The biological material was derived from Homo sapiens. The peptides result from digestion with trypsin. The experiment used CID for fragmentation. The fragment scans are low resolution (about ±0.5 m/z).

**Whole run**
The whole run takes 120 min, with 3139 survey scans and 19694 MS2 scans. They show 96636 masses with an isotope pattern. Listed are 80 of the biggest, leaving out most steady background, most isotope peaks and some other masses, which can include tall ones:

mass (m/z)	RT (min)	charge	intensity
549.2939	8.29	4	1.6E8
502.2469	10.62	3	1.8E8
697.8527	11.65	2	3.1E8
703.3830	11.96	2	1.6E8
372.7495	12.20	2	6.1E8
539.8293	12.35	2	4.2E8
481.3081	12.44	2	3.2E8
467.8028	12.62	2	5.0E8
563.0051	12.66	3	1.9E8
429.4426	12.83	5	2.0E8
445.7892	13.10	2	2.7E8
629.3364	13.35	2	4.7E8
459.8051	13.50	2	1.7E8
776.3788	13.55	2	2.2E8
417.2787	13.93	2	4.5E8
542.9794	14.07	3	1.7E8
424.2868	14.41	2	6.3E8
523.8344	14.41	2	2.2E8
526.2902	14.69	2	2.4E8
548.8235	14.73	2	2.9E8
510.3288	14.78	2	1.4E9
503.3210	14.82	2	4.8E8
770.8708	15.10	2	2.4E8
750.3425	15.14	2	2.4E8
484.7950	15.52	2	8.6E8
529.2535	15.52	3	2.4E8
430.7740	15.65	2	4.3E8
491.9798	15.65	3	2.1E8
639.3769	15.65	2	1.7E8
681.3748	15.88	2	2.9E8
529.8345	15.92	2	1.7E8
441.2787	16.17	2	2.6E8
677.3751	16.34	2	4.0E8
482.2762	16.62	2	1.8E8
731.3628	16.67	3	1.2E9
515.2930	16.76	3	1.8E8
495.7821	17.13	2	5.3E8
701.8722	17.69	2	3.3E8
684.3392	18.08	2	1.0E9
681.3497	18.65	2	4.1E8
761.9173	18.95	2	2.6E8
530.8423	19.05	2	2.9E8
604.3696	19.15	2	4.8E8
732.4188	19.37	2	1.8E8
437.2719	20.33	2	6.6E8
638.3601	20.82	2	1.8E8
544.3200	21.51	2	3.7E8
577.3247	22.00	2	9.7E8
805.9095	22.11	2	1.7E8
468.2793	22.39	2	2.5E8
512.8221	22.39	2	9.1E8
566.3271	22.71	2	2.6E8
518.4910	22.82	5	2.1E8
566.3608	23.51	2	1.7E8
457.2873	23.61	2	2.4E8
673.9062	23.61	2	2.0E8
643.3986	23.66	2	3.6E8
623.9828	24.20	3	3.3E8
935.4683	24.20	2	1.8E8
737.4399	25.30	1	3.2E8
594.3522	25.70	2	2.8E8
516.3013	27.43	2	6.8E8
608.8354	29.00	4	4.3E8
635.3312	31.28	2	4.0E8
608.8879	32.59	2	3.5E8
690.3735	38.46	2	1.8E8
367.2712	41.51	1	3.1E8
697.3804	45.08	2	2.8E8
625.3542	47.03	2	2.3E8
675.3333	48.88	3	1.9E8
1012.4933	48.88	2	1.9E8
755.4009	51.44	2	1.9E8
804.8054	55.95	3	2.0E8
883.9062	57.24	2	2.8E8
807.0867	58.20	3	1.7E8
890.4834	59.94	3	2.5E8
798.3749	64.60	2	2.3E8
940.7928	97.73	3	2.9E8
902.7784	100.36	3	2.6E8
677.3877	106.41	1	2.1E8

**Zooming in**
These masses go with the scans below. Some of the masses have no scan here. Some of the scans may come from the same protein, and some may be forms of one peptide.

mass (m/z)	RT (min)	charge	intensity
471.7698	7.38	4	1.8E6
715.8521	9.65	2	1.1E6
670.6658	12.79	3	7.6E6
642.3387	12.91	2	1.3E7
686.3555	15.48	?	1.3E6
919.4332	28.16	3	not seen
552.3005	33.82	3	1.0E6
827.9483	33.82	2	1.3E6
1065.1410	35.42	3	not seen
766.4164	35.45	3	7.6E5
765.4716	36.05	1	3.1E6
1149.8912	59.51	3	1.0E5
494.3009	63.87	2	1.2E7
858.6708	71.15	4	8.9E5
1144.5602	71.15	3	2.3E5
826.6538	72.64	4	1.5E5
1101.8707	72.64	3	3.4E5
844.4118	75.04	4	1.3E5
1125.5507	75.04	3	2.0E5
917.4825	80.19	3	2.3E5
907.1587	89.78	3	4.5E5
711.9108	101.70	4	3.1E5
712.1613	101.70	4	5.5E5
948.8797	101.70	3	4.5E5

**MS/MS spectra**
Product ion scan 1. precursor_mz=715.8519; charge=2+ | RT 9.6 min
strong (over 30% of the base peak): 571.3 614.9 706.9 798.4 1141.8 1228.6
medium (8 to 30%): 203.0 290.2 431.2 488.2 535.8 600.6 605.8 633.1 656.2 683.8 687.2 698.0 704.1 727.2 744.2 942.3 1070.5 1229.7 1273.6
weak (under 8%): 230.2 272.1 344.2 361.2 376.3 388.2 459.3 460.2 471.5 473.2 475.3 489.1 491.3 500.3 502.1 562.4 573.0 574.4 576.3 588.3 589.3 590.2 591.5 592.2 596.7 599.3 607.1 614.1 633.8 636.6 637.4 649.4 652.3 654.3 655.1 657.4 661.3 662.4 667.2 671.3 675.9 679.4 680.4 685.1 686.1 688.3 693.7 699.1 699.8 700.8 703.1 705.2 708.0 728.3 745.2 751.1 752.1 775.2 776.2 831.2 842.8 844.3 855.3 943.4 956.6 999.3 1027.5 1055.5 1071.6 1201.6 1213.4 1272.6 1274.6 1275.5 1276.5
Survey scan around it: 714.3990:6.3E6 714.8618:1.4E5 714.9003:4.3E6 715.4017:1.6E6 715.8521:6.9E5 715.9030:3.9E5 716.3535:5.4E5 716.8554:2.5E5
Fragment assignments:
y2: 203.0
y3: 290.2
y4: 361.2
y7: 576.3
y8: 633.1
y9: 704.1
b2: 488.2
b4: 656.2
b5: 727.2
b6: 798.4
b7: 855.3
b8: 942.3
b9: 999.3
b10: 1070.5
b12: 1228.6
y3-H2O: 272.1
a2: 460.2
parent-H2O++: 706.9
b4 13C: 657.4
y9 13C: 705.2
b5 13C: 728.3
b10 13C: 1071.6
b12 13C: 1229.7
Ranking: {"(+229.16)-EEPAAAGSGAASPS": "firm"}

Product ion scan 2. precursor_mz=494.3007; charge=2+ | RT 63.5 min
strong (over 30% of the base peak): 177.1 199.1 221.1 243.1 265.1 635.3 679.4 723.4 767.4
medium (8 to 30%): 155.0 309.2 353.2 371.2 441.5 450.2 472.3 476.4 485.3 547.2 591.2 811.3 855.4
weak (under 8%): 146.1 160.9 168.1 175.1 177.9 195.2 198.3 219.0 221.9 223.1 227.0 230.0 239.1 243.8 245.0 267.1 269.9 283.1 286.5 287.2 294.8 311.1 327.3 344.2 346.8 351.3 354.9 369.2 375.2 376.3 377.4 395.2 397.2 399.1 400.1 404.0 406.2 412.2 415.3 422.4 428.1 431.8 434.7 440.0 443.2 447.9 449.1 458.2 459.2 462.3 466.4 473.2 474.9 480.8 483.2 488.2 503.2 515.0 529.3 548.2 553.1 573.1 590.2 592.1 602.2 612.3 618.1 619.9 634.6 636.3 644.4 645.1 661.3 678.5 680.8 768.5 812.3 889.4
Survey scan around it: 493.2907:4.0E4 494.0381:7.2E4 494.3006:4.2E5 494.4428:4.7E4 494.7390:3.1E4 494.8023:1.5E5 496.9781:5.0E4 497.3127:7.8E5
Fragment assignments: -
Ranking: none found

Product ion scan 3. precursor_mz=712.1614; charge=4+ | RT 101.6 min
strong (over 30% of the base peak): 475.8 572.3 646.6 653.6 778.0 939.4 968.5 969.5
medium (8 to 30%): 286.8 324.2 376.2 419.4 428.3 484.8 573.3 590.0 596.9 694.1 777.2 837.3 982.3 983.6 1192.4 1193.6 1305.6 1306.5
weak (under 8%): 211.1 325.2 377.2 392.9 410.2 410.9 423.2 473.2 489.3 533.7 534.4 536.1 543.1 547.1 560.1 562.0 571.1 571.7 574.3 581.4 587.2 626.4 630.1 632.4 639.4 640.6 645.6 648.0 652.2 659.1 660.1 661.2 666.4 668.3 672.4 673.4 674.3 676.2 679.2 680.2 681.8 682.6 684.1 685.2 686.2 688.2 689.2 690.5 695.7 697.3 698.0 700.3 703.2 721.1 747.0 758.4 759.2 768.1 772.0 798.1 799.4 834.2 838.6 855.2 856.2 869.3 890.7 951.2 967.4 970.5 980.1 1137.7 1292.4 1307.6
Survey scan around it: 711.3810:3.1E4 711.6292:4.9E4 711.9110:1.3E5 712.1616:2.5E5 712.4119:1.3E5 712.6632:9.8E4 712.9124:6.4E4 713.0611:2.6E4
Fragment assignments:
y1: 376.2
y3: 572.3
y3++: 286.8
y10++: 672.4
y12++: 777.2
y14++: 890.7
y15++: 939.4
b2: 428.3
b4: 639.4
b7: 968.5
b7++: 484.8
b9++: 590.0
b10++: 646.6
y1 13C: 377.2
y3 13C: 573.3
b7 13C: 969.5
Ranking: {"(+229.16)-VVPNESIPIIPIPDDMEAIPVK(+229.16) at M+1": "firm"}

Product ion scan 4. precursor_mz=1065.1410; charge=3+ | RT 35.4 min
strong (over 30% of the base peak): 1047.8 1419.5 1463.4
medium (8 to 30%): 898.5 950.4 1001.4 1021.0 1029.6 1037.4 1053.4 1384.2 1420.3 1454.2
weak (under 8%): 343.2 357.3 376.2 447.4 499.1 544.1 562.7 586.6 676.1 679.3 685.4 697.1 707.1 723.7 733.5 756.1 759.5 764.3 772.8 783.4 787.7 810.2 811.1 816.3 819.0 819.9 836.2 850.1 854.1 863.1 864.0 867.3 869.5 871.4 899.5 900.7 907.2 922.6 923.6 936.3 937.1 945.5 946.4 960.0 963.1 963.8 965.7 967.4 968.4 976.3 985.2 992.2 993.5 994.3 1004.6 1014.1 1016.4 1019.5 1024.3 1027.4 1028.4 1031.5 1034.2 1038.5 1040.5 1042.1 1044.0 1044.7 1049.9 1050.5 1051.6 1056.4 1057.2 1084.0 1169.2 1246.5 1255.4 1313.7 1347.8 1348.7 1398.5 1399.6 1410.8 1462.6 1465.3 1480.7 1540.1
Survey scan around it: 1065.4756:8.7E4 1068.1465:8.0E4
Fragment assignments:
y4: 357.3
y8: 685.4
b15++: 898.5
b26++: 1419.5
b4-H2O: 679.3
Ranking: {"(+229.16)-NSHELGPC(+57.02)PEDGSDAPLEDSTADAAASPGP": "firm"}

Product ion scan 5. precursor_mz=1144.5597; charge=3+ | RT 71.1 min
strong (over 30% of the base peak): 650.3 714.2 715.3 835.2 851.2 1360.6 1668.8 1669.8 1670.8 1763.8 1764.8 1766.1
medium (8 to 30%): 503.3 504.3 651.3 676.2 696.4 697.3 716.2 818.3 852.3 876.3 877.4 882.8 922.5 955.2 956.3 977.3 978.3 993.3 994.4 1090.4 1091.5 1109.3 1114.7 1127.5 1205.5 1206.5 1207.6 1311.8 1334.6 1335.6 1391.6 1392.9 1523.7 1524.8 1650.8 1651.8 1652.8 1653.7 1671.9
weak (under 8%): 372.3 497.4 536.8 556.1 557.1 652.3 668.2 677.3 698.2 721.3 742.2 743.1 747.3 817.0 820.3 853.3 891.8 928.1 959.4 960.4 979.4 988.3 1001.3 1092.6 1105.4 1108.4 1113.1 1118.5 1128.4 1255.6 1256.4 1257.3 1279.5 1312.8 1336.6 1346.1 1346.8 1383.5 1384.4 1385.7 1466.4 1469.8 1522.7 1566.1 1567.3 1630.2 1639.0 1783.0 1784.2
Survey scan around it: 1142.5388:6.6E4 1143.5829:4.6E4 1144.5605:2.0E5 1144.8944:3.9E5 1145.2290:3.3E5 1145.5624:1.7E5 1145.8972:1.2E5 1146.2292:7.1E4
Fragment assignments:
y6: 714.2
y7: 851.2
y8: 922.5
y9: 993.3
y9++: 497.4
y10: 1108.4
y12: 1383.5
y15: 1668.8
y15++: 835.2
y17++: 955.2
y28++: 1566.1
b2: 372.3
b3: 503.3
b4: 650.3
b5: 747.3
b6: 876.3
b8: 1090.4
b9: 1205.5
b10: 1334.6
b12: 1522.7
b14: 1763.8
b7-H2O: 959.4
y6-H2O or b11++: 696.4
b7 or y26+++: 977.3
b11 or y25++: 1391.6
b4 13C: 651.3
y6 13C: 715.3
y7 13C: 852.3
y9 13C: 994.4
Ranking: {"(+229.16)-AAMFPETLDEGMQIPSTQFDAAHPTNVQR": "firm"}

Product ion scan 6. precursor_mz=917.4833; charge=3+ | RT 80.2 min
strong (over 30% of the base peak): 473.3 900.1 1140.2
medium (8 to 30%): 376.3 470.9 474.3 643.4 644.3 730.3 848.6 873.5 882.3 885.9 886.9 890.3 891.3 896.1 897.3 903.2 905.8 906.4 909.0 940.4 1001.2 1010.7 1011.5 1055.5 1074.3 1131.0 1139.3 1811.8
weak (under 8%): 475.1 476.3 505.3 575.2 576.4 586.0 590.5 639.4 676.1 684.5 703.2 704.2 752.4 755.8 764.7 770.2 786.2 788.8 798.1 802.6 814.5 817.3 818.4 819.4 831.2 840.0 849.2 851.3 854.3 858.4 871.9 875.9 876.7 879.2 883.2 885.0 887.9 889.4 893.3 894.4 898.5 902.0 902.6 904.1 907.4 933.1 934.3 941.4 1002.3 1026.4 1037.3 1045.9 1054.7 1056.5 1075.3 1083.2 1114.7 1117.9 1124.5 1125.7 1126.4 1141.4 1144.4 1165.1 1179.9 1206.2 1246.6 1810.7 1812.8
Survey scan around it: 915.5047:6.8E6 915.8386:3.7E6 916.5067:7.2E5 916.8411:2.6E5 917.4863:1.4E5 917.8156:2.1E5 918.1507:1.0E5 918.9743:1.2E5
Fragment assignments:
y1: 376.3
y2: 473.3
y4: 643.4
y5: 730.3
y7: 940.4
y7++: 470.9
y8: 1055.5
b2: 476.3
b3: 575.2
b13++: 848.6
b14: 1810.7
b14++: 905.8
b19++: 1139.3
b19-H2O++ or b19-NH3++: 1131.0
y2 13C: 474.3
y8 13C: 1056.5
Ranking: {"(+229.16)-FVVQDDPNTSDFTDPLSGIPK(+229.16)": "firm"}

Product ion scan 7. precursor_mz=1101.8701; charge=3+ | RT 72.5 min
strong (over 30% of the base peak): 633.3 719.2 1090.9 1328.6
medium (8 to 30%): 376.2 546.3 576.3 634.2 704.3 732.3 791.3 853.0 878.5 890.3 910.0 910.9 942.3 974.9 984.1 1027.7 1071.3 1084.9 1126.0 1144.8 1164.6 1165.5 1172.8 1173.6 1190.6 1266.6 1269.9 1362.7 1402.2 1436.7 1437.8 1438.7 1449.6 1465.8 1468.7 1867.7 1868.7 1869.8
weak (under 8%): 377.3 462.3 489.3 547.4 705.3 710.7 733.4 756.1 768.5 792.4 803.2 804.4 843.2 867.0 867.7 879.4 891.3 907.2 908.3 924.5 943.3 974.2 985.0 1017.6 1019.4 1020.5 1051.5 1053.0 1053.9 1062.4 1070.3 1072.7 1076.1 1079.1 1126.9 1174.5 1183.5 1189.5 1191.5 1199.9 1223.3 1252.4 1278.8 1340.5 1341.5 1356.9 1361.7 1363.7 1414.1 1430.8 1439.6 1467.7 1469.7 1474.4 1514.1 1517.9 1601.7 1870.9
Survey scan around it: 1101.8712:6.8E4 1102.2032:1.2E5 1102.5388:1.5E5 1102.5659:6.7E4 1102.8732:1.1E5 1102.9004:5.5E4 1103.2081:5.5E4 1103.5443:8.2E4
Fragment assignments:
y1: 376.2
y2: 489.3
y3: 546.3
y4: 633.3
y5: 704.3
y6: 791.3
y7: 878.5
y12: 1436.7
y12++: 719.2
y13++: 768.5
y16++: 910.0
y21++: 1172.8
b13: 1164.6
b20: 1867.7
b11-H2O: 942.3
y1 13C: 377.3
y4 13C: 634.2
y6 13C: 792.4
y7 13C: 879.4
b11-H2O 13C: 943.3
Ranking: {"(+42.01)-ASASSGPSSSVGFSSFDPAVPSC(+57.02)TLSSASGIK(+229.16)": "firm"}

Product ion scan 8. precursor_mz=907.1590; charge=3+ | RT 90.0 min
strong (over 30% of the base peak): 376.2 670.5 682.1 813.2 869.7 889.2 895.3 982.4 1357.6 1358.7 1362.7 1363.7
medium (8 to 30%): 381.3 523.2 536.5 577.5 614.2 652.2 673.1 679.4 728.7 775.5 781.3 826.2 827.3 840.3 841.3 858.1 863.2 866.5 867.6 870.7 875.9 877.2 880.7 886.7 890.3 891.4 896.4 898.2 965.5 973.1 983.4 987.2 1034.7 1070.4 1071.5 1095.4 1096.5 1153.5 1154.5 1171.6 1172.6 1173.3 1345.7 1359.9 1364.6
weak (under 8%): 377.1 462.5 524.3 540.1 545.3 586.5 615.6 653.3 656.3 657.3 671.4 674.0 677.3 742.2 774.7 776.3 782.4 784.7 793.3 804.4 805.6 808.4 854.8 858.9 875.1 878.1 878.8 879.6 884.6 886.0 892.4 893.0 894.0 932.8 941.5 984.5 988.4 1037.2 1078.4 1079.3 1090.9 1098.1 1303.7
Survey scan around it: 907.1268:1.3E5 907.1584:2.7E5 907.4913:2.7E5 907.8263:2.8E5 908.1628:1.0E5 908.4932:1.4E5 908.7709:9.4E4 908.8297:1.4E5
Fragment assignments:
y1: 376.2
y2: 523.2
y3: 652.2
y4: 781.3
y5: 895.3
y6: 982.4
y10: 1362.7
y10++: 682.1
b4: 614.2
b7: 941.5
b8: 1070.4
b9: 1171.6
b10: 1357.6
b10++: 679.4
b13++: 813.2
b14++: 869.7
b17++: 1034.7
b9-H2O: 1153.5
b10-H2O++: 670.5
y1 13C: 377.1
y2 13C: 524.3
y3 13C: 653.3
y4 13C: 782.4
y6 13C: 983.4
b9-H2O 13C: 1154.5
Ranking: {"(+229.16)-ILGTPTEETWPGILSNEEFK(+229.16)": "firm"}

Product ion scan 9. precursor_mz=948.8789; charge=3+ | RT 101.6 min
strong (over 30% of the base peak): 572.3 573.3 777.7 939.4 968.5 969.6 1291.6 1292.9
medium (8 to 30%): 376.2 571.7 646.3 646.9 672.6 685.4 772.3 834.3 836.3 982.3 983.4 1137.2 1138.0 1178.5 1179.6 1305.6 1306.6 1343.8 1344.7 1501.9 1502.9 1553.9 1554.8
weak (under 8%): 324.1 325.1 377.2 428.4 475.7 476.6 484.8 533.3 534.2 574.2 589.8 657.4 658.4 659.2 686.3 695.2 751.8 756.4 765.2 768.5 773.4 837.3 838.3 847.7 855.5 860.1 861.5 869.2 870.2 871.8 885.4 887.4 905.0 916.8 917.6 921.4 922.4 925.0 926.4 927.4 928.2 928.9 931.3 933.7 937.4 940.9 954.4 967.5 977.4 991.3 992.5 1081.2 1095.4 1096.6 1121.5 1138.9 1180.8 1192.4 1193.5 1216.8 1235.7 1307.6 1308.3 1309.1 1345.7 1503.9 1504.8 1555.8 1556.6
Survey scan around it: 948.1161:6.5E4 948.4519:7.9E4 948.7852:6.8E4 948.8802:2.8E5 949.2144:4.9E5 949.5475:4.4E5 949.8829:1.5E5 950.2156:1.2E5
Fragment assignments:
y1: 376.2
y3: 572.3
y4: 685.4
y5: 756.4
y6: 885.4
y10: 1343.8
y10++: 672.6
y12: 1553.9
y12++: 777.7
y13++: 834.3
y15++: 939.4
b6: 855.5
b7: 968.5
b9: 1178.5
b10: 1291.6
b10++: 646.3
b12: 1501.9
b19++: 1137.2
y1 13C: 377.2
y3 13C: 573.3
y4 13C: 686.3
b7 13C: 969.6
y10 13C: 1344.7
Ranking: {"(+229.16)-VVPNESIPIIPIPDDMEAIPVK(+229.16)": "firm"}

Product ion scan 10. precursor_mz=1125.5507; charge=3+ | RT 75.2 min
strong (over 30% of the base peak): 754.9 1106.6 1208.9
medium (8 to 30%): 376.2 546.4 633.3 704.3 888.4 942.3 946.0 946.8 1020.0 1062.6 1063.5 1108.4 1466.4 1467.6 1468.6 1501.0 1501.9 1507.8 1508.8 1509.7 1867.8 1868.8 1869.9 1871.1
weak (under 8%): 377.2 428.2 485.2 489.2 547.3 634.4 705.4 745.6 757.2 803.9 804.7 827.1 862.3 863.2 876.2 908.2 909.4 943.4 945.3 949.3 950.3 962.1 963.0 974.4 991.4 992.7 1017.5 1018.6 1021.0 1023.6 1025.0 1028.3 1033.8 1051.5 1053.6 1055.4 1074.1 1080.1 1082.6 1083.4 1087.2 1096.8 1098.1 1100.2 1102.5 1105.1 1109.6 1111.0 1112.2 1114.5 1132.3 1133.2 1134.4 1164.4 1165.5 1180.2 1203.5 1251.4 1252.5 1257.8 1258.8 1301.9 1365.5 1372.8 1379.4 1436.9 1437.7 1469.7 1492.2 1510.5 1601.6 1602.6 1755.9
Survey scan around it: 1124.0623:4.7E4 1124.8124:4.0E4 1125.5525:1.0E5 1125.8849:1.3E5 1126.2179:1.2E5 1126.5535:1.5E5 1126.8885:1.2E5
Fragment assignments:
y1: 376.2
y2: 489.2
y3: 546.4
y4: 633.3
y5: 704.3
y9: 1062.6
y13: 1507.8
y13++: 754.9
y16++: 888.4
y17++: 946.0
y23++: 1257.8
y27++: 1436.9
y29++: 1508.8
b12: 1017.5
b13: 1164.4
b14: 1251.4
b20: 1867.8
b5-H2O: 428.2
b6-H2O: 485.2
b16-H2O: 1467.6
y1 13C: 377.2
y3 13C: 547.3
y4 13C: 634.4
y5 13C: 705.4
b13 13C: 1165.5
b14 13C: 1252.5
b16-H2O 13C: 1468.6
Ranking: {"(+42.01)-ASASSGPSSSVGFSSFDPAVPSC(+57.02)TLSSAASGIK(+229.16)": "firm"}

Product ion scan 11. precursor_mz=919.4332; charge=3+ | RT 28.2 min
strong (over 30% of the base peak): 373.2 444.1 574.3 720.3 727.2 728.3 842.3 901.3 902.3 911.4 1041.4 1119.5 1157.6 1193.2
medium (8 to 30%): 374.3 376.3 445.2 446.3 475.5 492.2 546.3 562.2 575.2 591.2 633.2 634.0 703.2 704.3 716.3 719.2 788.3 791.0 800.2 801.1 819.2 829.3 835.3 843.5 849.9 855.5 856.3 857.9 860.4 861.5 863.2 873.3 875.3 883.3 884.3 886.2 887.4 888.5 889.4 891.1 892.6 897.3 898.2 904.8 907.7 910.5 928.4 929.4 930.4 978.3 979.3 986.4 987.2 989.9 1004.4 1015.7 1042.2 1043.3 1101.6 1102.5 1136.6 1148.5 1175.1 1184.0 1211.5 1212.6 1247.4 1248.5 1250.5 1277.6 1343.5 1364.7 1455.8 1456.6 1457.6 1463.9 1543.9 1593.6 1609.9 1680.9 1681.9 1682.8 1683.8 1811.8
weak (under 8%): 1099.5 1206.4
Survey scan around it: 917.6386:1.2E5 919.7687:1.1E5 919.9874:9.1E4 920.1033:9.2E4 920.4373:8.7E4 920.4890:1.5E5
Fragment assignments:
y3: 373.2
y4: 444.1
y7: 727.2
y8: 842.3
y9: 929.4
y10: 986.4
y16++: 716.3
b4: 574.3
b7: 928.4
b8: 1041.4
b10: 1211.5
b12: 1455.8
b17++: 886.2
b20++: 1015.7
b6 or b14++: 800.2
b7-NH3 or y9-H2O: 911.4
y3 13C: 374.3
y4 13C: 445.2
b4 13C: 575.2
y8 13C: 843.5
y9 13C: 930.4
b8 13C: 1042.2
Ranking: {"(+229.16)-TN(+0.98)GAPEQIGLDESGGGGGSDPGEAPTR": "good"}

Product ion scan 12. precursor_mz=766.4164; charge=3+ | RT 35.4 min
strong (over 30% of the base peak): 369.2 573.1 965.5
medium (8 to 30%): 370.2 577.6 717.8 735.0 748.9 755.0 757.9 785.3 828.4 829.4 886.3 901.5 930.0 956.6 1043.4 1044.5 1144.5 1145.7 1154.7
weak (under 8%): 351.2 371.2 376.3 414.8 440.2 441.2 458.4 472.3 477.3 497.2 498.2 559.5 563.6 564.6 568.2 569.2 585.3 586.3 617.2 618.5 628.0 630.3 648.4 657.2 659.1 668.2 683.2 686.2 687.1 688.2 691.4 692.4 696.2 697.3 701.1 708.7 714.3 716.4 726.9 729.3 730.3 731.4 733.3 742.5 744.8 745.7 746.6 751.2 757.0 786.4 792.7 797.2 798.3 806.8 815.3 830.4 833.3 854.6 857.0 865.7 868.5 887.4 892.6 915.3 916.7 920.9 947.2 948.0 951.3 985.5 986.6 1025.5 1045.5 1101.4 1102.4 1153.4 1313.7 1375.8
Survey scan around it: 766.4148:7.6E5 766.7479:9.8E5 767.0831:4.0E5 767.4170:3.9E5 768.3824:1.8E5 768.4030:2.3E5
Fragment assignments:
y3: 369.2
y4: 440.2
y5: 497.2
y6: 568.2
y7: 696.2
y8: 797.2
y10: 985.5
y12: 1153.4
y12++: 577.6
y15++: 735.0
y16++: 785.3
b4: 630.3
b5: 729.3
b6: 828.4
b8: 1043.4
b9: 1144.5
b9++: 573.1
y3 13C: 370.2
y5 13C: 498.2
y6 13C: 569.2
y8 13C: 798.3
y10 13C: 986.6
Ranking: {"(+229.16)-AISEVVSQTPASTTQAGAPPR": "firm"}

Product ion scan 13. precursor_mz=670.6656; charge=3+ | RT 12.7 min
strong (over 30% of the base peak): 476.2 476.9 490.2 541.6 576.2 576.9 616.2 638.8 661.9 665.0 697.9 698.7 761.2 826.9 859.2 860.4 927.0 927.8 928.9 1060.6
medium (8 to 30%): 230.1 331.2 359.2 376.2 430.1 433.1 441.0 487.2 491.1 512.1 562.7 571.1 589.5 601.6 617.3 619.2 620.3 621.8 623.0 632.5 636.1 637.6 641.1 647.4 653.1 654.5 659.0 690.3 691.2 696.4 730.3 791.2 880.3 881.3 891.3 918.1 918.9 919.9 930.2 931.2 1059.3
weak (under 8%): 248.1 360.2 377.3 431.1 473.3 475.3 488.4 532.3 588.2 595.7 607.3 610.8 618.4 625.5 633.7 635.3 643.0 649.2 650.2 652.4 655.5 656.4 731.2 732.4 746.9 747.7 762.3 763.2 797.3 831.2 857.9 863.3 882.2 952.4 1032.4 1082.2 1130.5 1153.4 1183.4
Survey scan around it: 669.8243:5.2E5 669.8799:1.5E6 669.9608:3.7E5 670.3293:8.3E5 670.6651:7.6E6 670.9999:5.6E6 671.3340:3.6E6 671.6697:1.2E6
Fragment assignments: -
Ranking: no reliable match

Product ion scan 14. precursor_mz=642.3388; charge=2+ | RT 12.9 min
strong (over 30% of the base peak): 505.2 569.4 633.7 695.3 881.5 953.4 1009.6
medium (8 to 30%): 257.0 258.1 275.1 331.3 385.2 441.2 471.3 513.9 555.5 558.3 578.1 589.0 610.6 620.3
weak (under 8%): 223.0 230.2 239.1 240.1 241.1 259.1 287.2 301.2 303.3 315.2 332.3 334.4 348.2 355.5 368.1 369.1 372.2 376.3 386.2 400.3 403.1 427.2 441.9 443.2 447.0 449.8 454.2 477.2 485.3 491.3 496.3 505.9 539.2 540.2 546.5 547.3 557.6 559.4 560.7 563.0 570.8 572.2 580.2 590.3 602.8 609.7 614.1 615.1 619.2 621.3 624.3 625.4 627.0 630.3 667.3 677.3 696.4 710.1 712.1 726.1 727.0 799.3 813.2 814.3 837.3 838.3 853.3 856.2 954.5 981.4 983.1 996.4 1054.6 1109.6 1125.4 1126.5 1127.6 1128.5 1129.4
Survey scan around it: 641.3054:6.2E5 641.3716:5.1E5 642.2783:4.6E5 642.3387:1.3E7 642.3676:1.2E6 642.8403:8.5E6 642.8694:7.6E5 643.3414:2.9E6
Fragment assignments:
y2: 275.1
y3: 403.1
b1: 301.2
b2: 372.2
b3: 471.3
b4: 558.3
b5: 695.3
b6: 881.5
b6++: 441.2
b7: 1009.6
b7++: 505.2
b8++: 569.4
y2-H2O: 257.0
y3-H2O: 385.2
y4-NH3: 572.2
a8: 1109.6
parent-H2O++: 633.7
b4 13C: 559.4
b5 13C: 696.4
Ranking: {"(+229.16)-AAVSHWQQQ": "firm"}

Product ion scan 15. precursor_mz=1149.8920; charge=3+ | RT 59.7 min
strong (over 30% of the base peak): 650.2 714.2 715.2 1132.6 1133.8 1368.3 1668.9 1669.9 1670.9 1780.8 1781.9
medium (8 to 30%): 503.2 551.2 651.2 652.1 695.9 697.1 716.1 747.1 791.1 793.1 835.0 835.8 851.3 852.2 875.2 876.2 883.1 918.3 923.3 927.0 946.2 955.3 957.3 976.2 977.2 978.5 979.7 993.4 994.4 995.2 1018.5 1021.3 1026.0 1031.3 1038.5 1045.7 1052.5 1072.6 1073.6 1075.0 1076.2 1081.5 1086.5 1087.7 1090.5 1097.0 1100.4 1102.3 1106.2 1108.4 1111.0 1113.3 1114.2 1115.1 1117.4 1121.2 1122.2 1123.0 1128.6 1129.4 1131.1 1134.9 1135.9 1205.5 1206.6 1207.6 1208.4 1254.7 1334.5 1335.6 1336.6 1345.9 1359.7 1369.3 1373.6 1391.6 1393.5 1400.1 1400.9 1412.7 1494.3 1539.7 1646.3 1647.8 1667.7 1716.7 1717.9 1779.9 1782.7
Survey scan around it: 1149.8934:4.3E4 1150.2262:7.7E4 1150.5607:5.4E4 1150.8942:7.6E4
Compared with scan 5, this peptide measures about 16.00 Da heavier. The peaks in common include scan 5's b10, y6, y7, y9, y10, y15, y15++ and y17++. Moved by the same mass: scan 5's b14 to 1779.9.
Fragment assignments:
y6: 714.2
y7: 851.3
y9: 993.4
y10: 1108.4
y15: 1668.9
y15++: 835.0
y17++: 955.3
y20++: 1122.2
b3: 503.2
b4: 650.2
b8: 1090.5
b9: 1205.5
b10: 1334.5
b11: 1391.6
b14: 1779.9
b18++: 1097.0
b11-H2O: 1373.6
b4 13C: 651.2
b9 13C: 1206.6
b10 13C: 1335.6
y15 13C: 1669.9
Ranking: {"(+229.16)-AAMFPETLDEGM(+15.99)QIPSTQFDAAHPTNVQR": "firm"}

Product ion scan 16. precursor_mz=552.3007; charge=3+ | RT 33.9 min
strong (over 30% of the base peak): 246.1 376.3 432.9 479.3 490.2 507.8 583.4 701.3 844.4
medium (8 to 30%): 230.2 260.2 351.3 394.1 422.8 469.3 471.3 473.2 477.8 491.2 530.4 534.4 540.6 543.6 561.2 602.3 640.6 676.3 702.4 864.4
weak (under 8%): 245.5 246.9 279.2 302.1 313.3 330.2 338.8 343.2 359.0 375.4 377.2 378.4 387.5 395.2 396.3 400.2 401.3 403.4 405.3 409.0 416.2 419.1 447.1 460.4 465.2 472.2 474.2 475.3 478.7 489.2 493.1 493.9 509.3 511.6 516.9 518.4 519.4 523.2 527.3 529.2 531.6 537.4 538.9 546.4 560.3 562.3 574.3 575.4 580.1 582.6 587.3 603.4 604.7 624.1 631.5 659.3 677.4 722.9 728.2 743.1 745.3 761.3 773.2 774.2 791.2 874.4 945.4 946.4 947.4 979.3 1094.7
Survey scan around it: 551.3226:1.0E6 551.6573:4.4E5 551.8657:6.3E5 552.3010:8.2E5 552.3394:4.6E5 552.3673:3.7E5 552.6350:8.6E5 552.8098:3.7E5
Fragment assignments:
y1: 376.3
y2: 490.2
y2++: 246.1
y3: 561.2
y4: 676.3
y6++: 477.8
b3: 471.3
b4: 602.3
b5: 701.3
b5++: 351.3
b6: 864.4
b6++: 432.9
b9++: 583.4
b10++: 640.6
y2-NH3: 473.2
y1 13C: 377.2
y2-NH3 13C: 474.2
y2 13C: 491.2
y3 13C: 562.3
b4 13C: 603.4
y4 13C: 677.4
b5 13C: 702.4
Ranking: {"(+229.16)-AAVMVYDDANK(+229.16)": "firm"}

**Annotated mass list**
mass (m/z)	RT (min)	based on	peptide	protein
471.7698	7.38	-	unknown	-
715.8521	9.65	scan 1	(+229.16)-EEPAAAGSGAASPS	MARCKS
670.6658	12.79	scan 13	unknown	-
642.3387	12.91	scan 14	(+229.16)-AAVSHWQQQ	CTNNB1
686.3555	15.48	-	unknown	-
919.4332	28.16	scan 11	(+229.16)-TN(+0.98)GAPEQIGLDESGGGGGSDPGEAPTR	CDK16
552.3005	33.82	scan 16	(+229.16)-AAVMVYDDANK(+229.16)	ENAH
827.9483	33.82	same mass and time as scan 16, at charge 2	(+229.16)-AAVMVYDDANK(+229.16)	ENAH
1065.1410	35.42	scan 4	(+229.16)-NSHELGPC(+57.02)PEDGSDAPLEDSTADAAASPGP	ARHGEF11
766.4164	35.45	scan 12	(+229.16)-AISEVVSQTPASTTQAGAPPR	CAST
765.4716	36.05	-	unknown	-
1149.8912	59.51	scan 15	(+229.16)-AAMFPETLDEGM(+15.99)QIPSTQFDAAHPTNVQR	CTNNB1
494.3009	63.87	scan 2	unknown	-
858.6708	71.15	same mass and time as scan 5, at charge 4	(+229.16)-AAMFPETLDEGMQIPSTQFDAAHPTNVQR	CTNNB1
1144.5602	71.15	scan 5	(+229.16)-AAMFPETLDEGMQIPSTQFDAAHPTNVQR	CTNNB1
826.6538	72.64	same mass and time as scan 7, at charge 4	(+42.01)-ASASSGPSSSVGFSSFDPAVPSC(+57.02)TLSSASGIK(+229.16)	a variant or close relative of PIP5K1A
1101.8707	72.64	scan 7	(+42.01)-ASASSGPSSSVGFSSFDPAVPSC(+57.02)TLSSASGIK(+229.16)	a variant or close relative of PIP5K1A
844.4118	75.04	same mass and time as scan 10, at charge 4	(+42.01)-ASASSGPSSSVGFSSFDPAVPSC(+57.02)TLSSAASGIK(+229.16)	PIP5K1A
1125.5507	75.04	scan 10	(+42.01)-ASASSGPSSSVGFSSFDPAVPSC(+57.02)TLSSAASGIK(+229.16)	PIP5K1A
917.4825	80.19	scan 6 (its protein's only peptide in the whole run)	(+229.16)-FVVQDDPNTSDFTDPLSGIPK(+229.16)	SEMA6D (rests on one peptide)
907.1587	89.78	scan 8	(+229.16)-ILGTPTEETWPGILSNEEFK(+229.16)	CDK16
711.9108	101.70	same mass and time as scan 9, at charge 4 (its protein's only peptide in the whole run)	(+229.16)-VVPNESIPIIPIPDDMEAIPVK(+229.16)	PTPRG (rests on one peptide)
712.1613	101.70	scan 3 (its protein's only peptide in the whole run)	(+229.16)-VVPNESIPIIPIPDDMEAIPVK(+229.16) at M+1	PTPRG (rests on one peptide)
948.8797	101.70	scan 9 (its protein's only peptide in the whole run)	(+229.16)-VVPNESIPIIPIPDDMEAIPVK(+229.16)	PTPRG (rests on one peptide)

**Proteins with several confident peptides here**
- Scans 5, 14 and 15: 2 peptides of Catenin beta-1 (CTNNB1, P35222). These scans cover residues 20-28 and 96-124 of its 781 residues.
- Scans 7 and 10: 2 peptides of Phosphatidylinositol 4-phosphate 5-kinase type-1 alpha (PIP5K1A, Q99755) or of its close relatives.
- Scans 8 and 11: 2 peptides of Cyclin-dependent kinase 16 (CDK16, Q00536). These scans cover residues 24-50 and 377-396 of its 496 residues.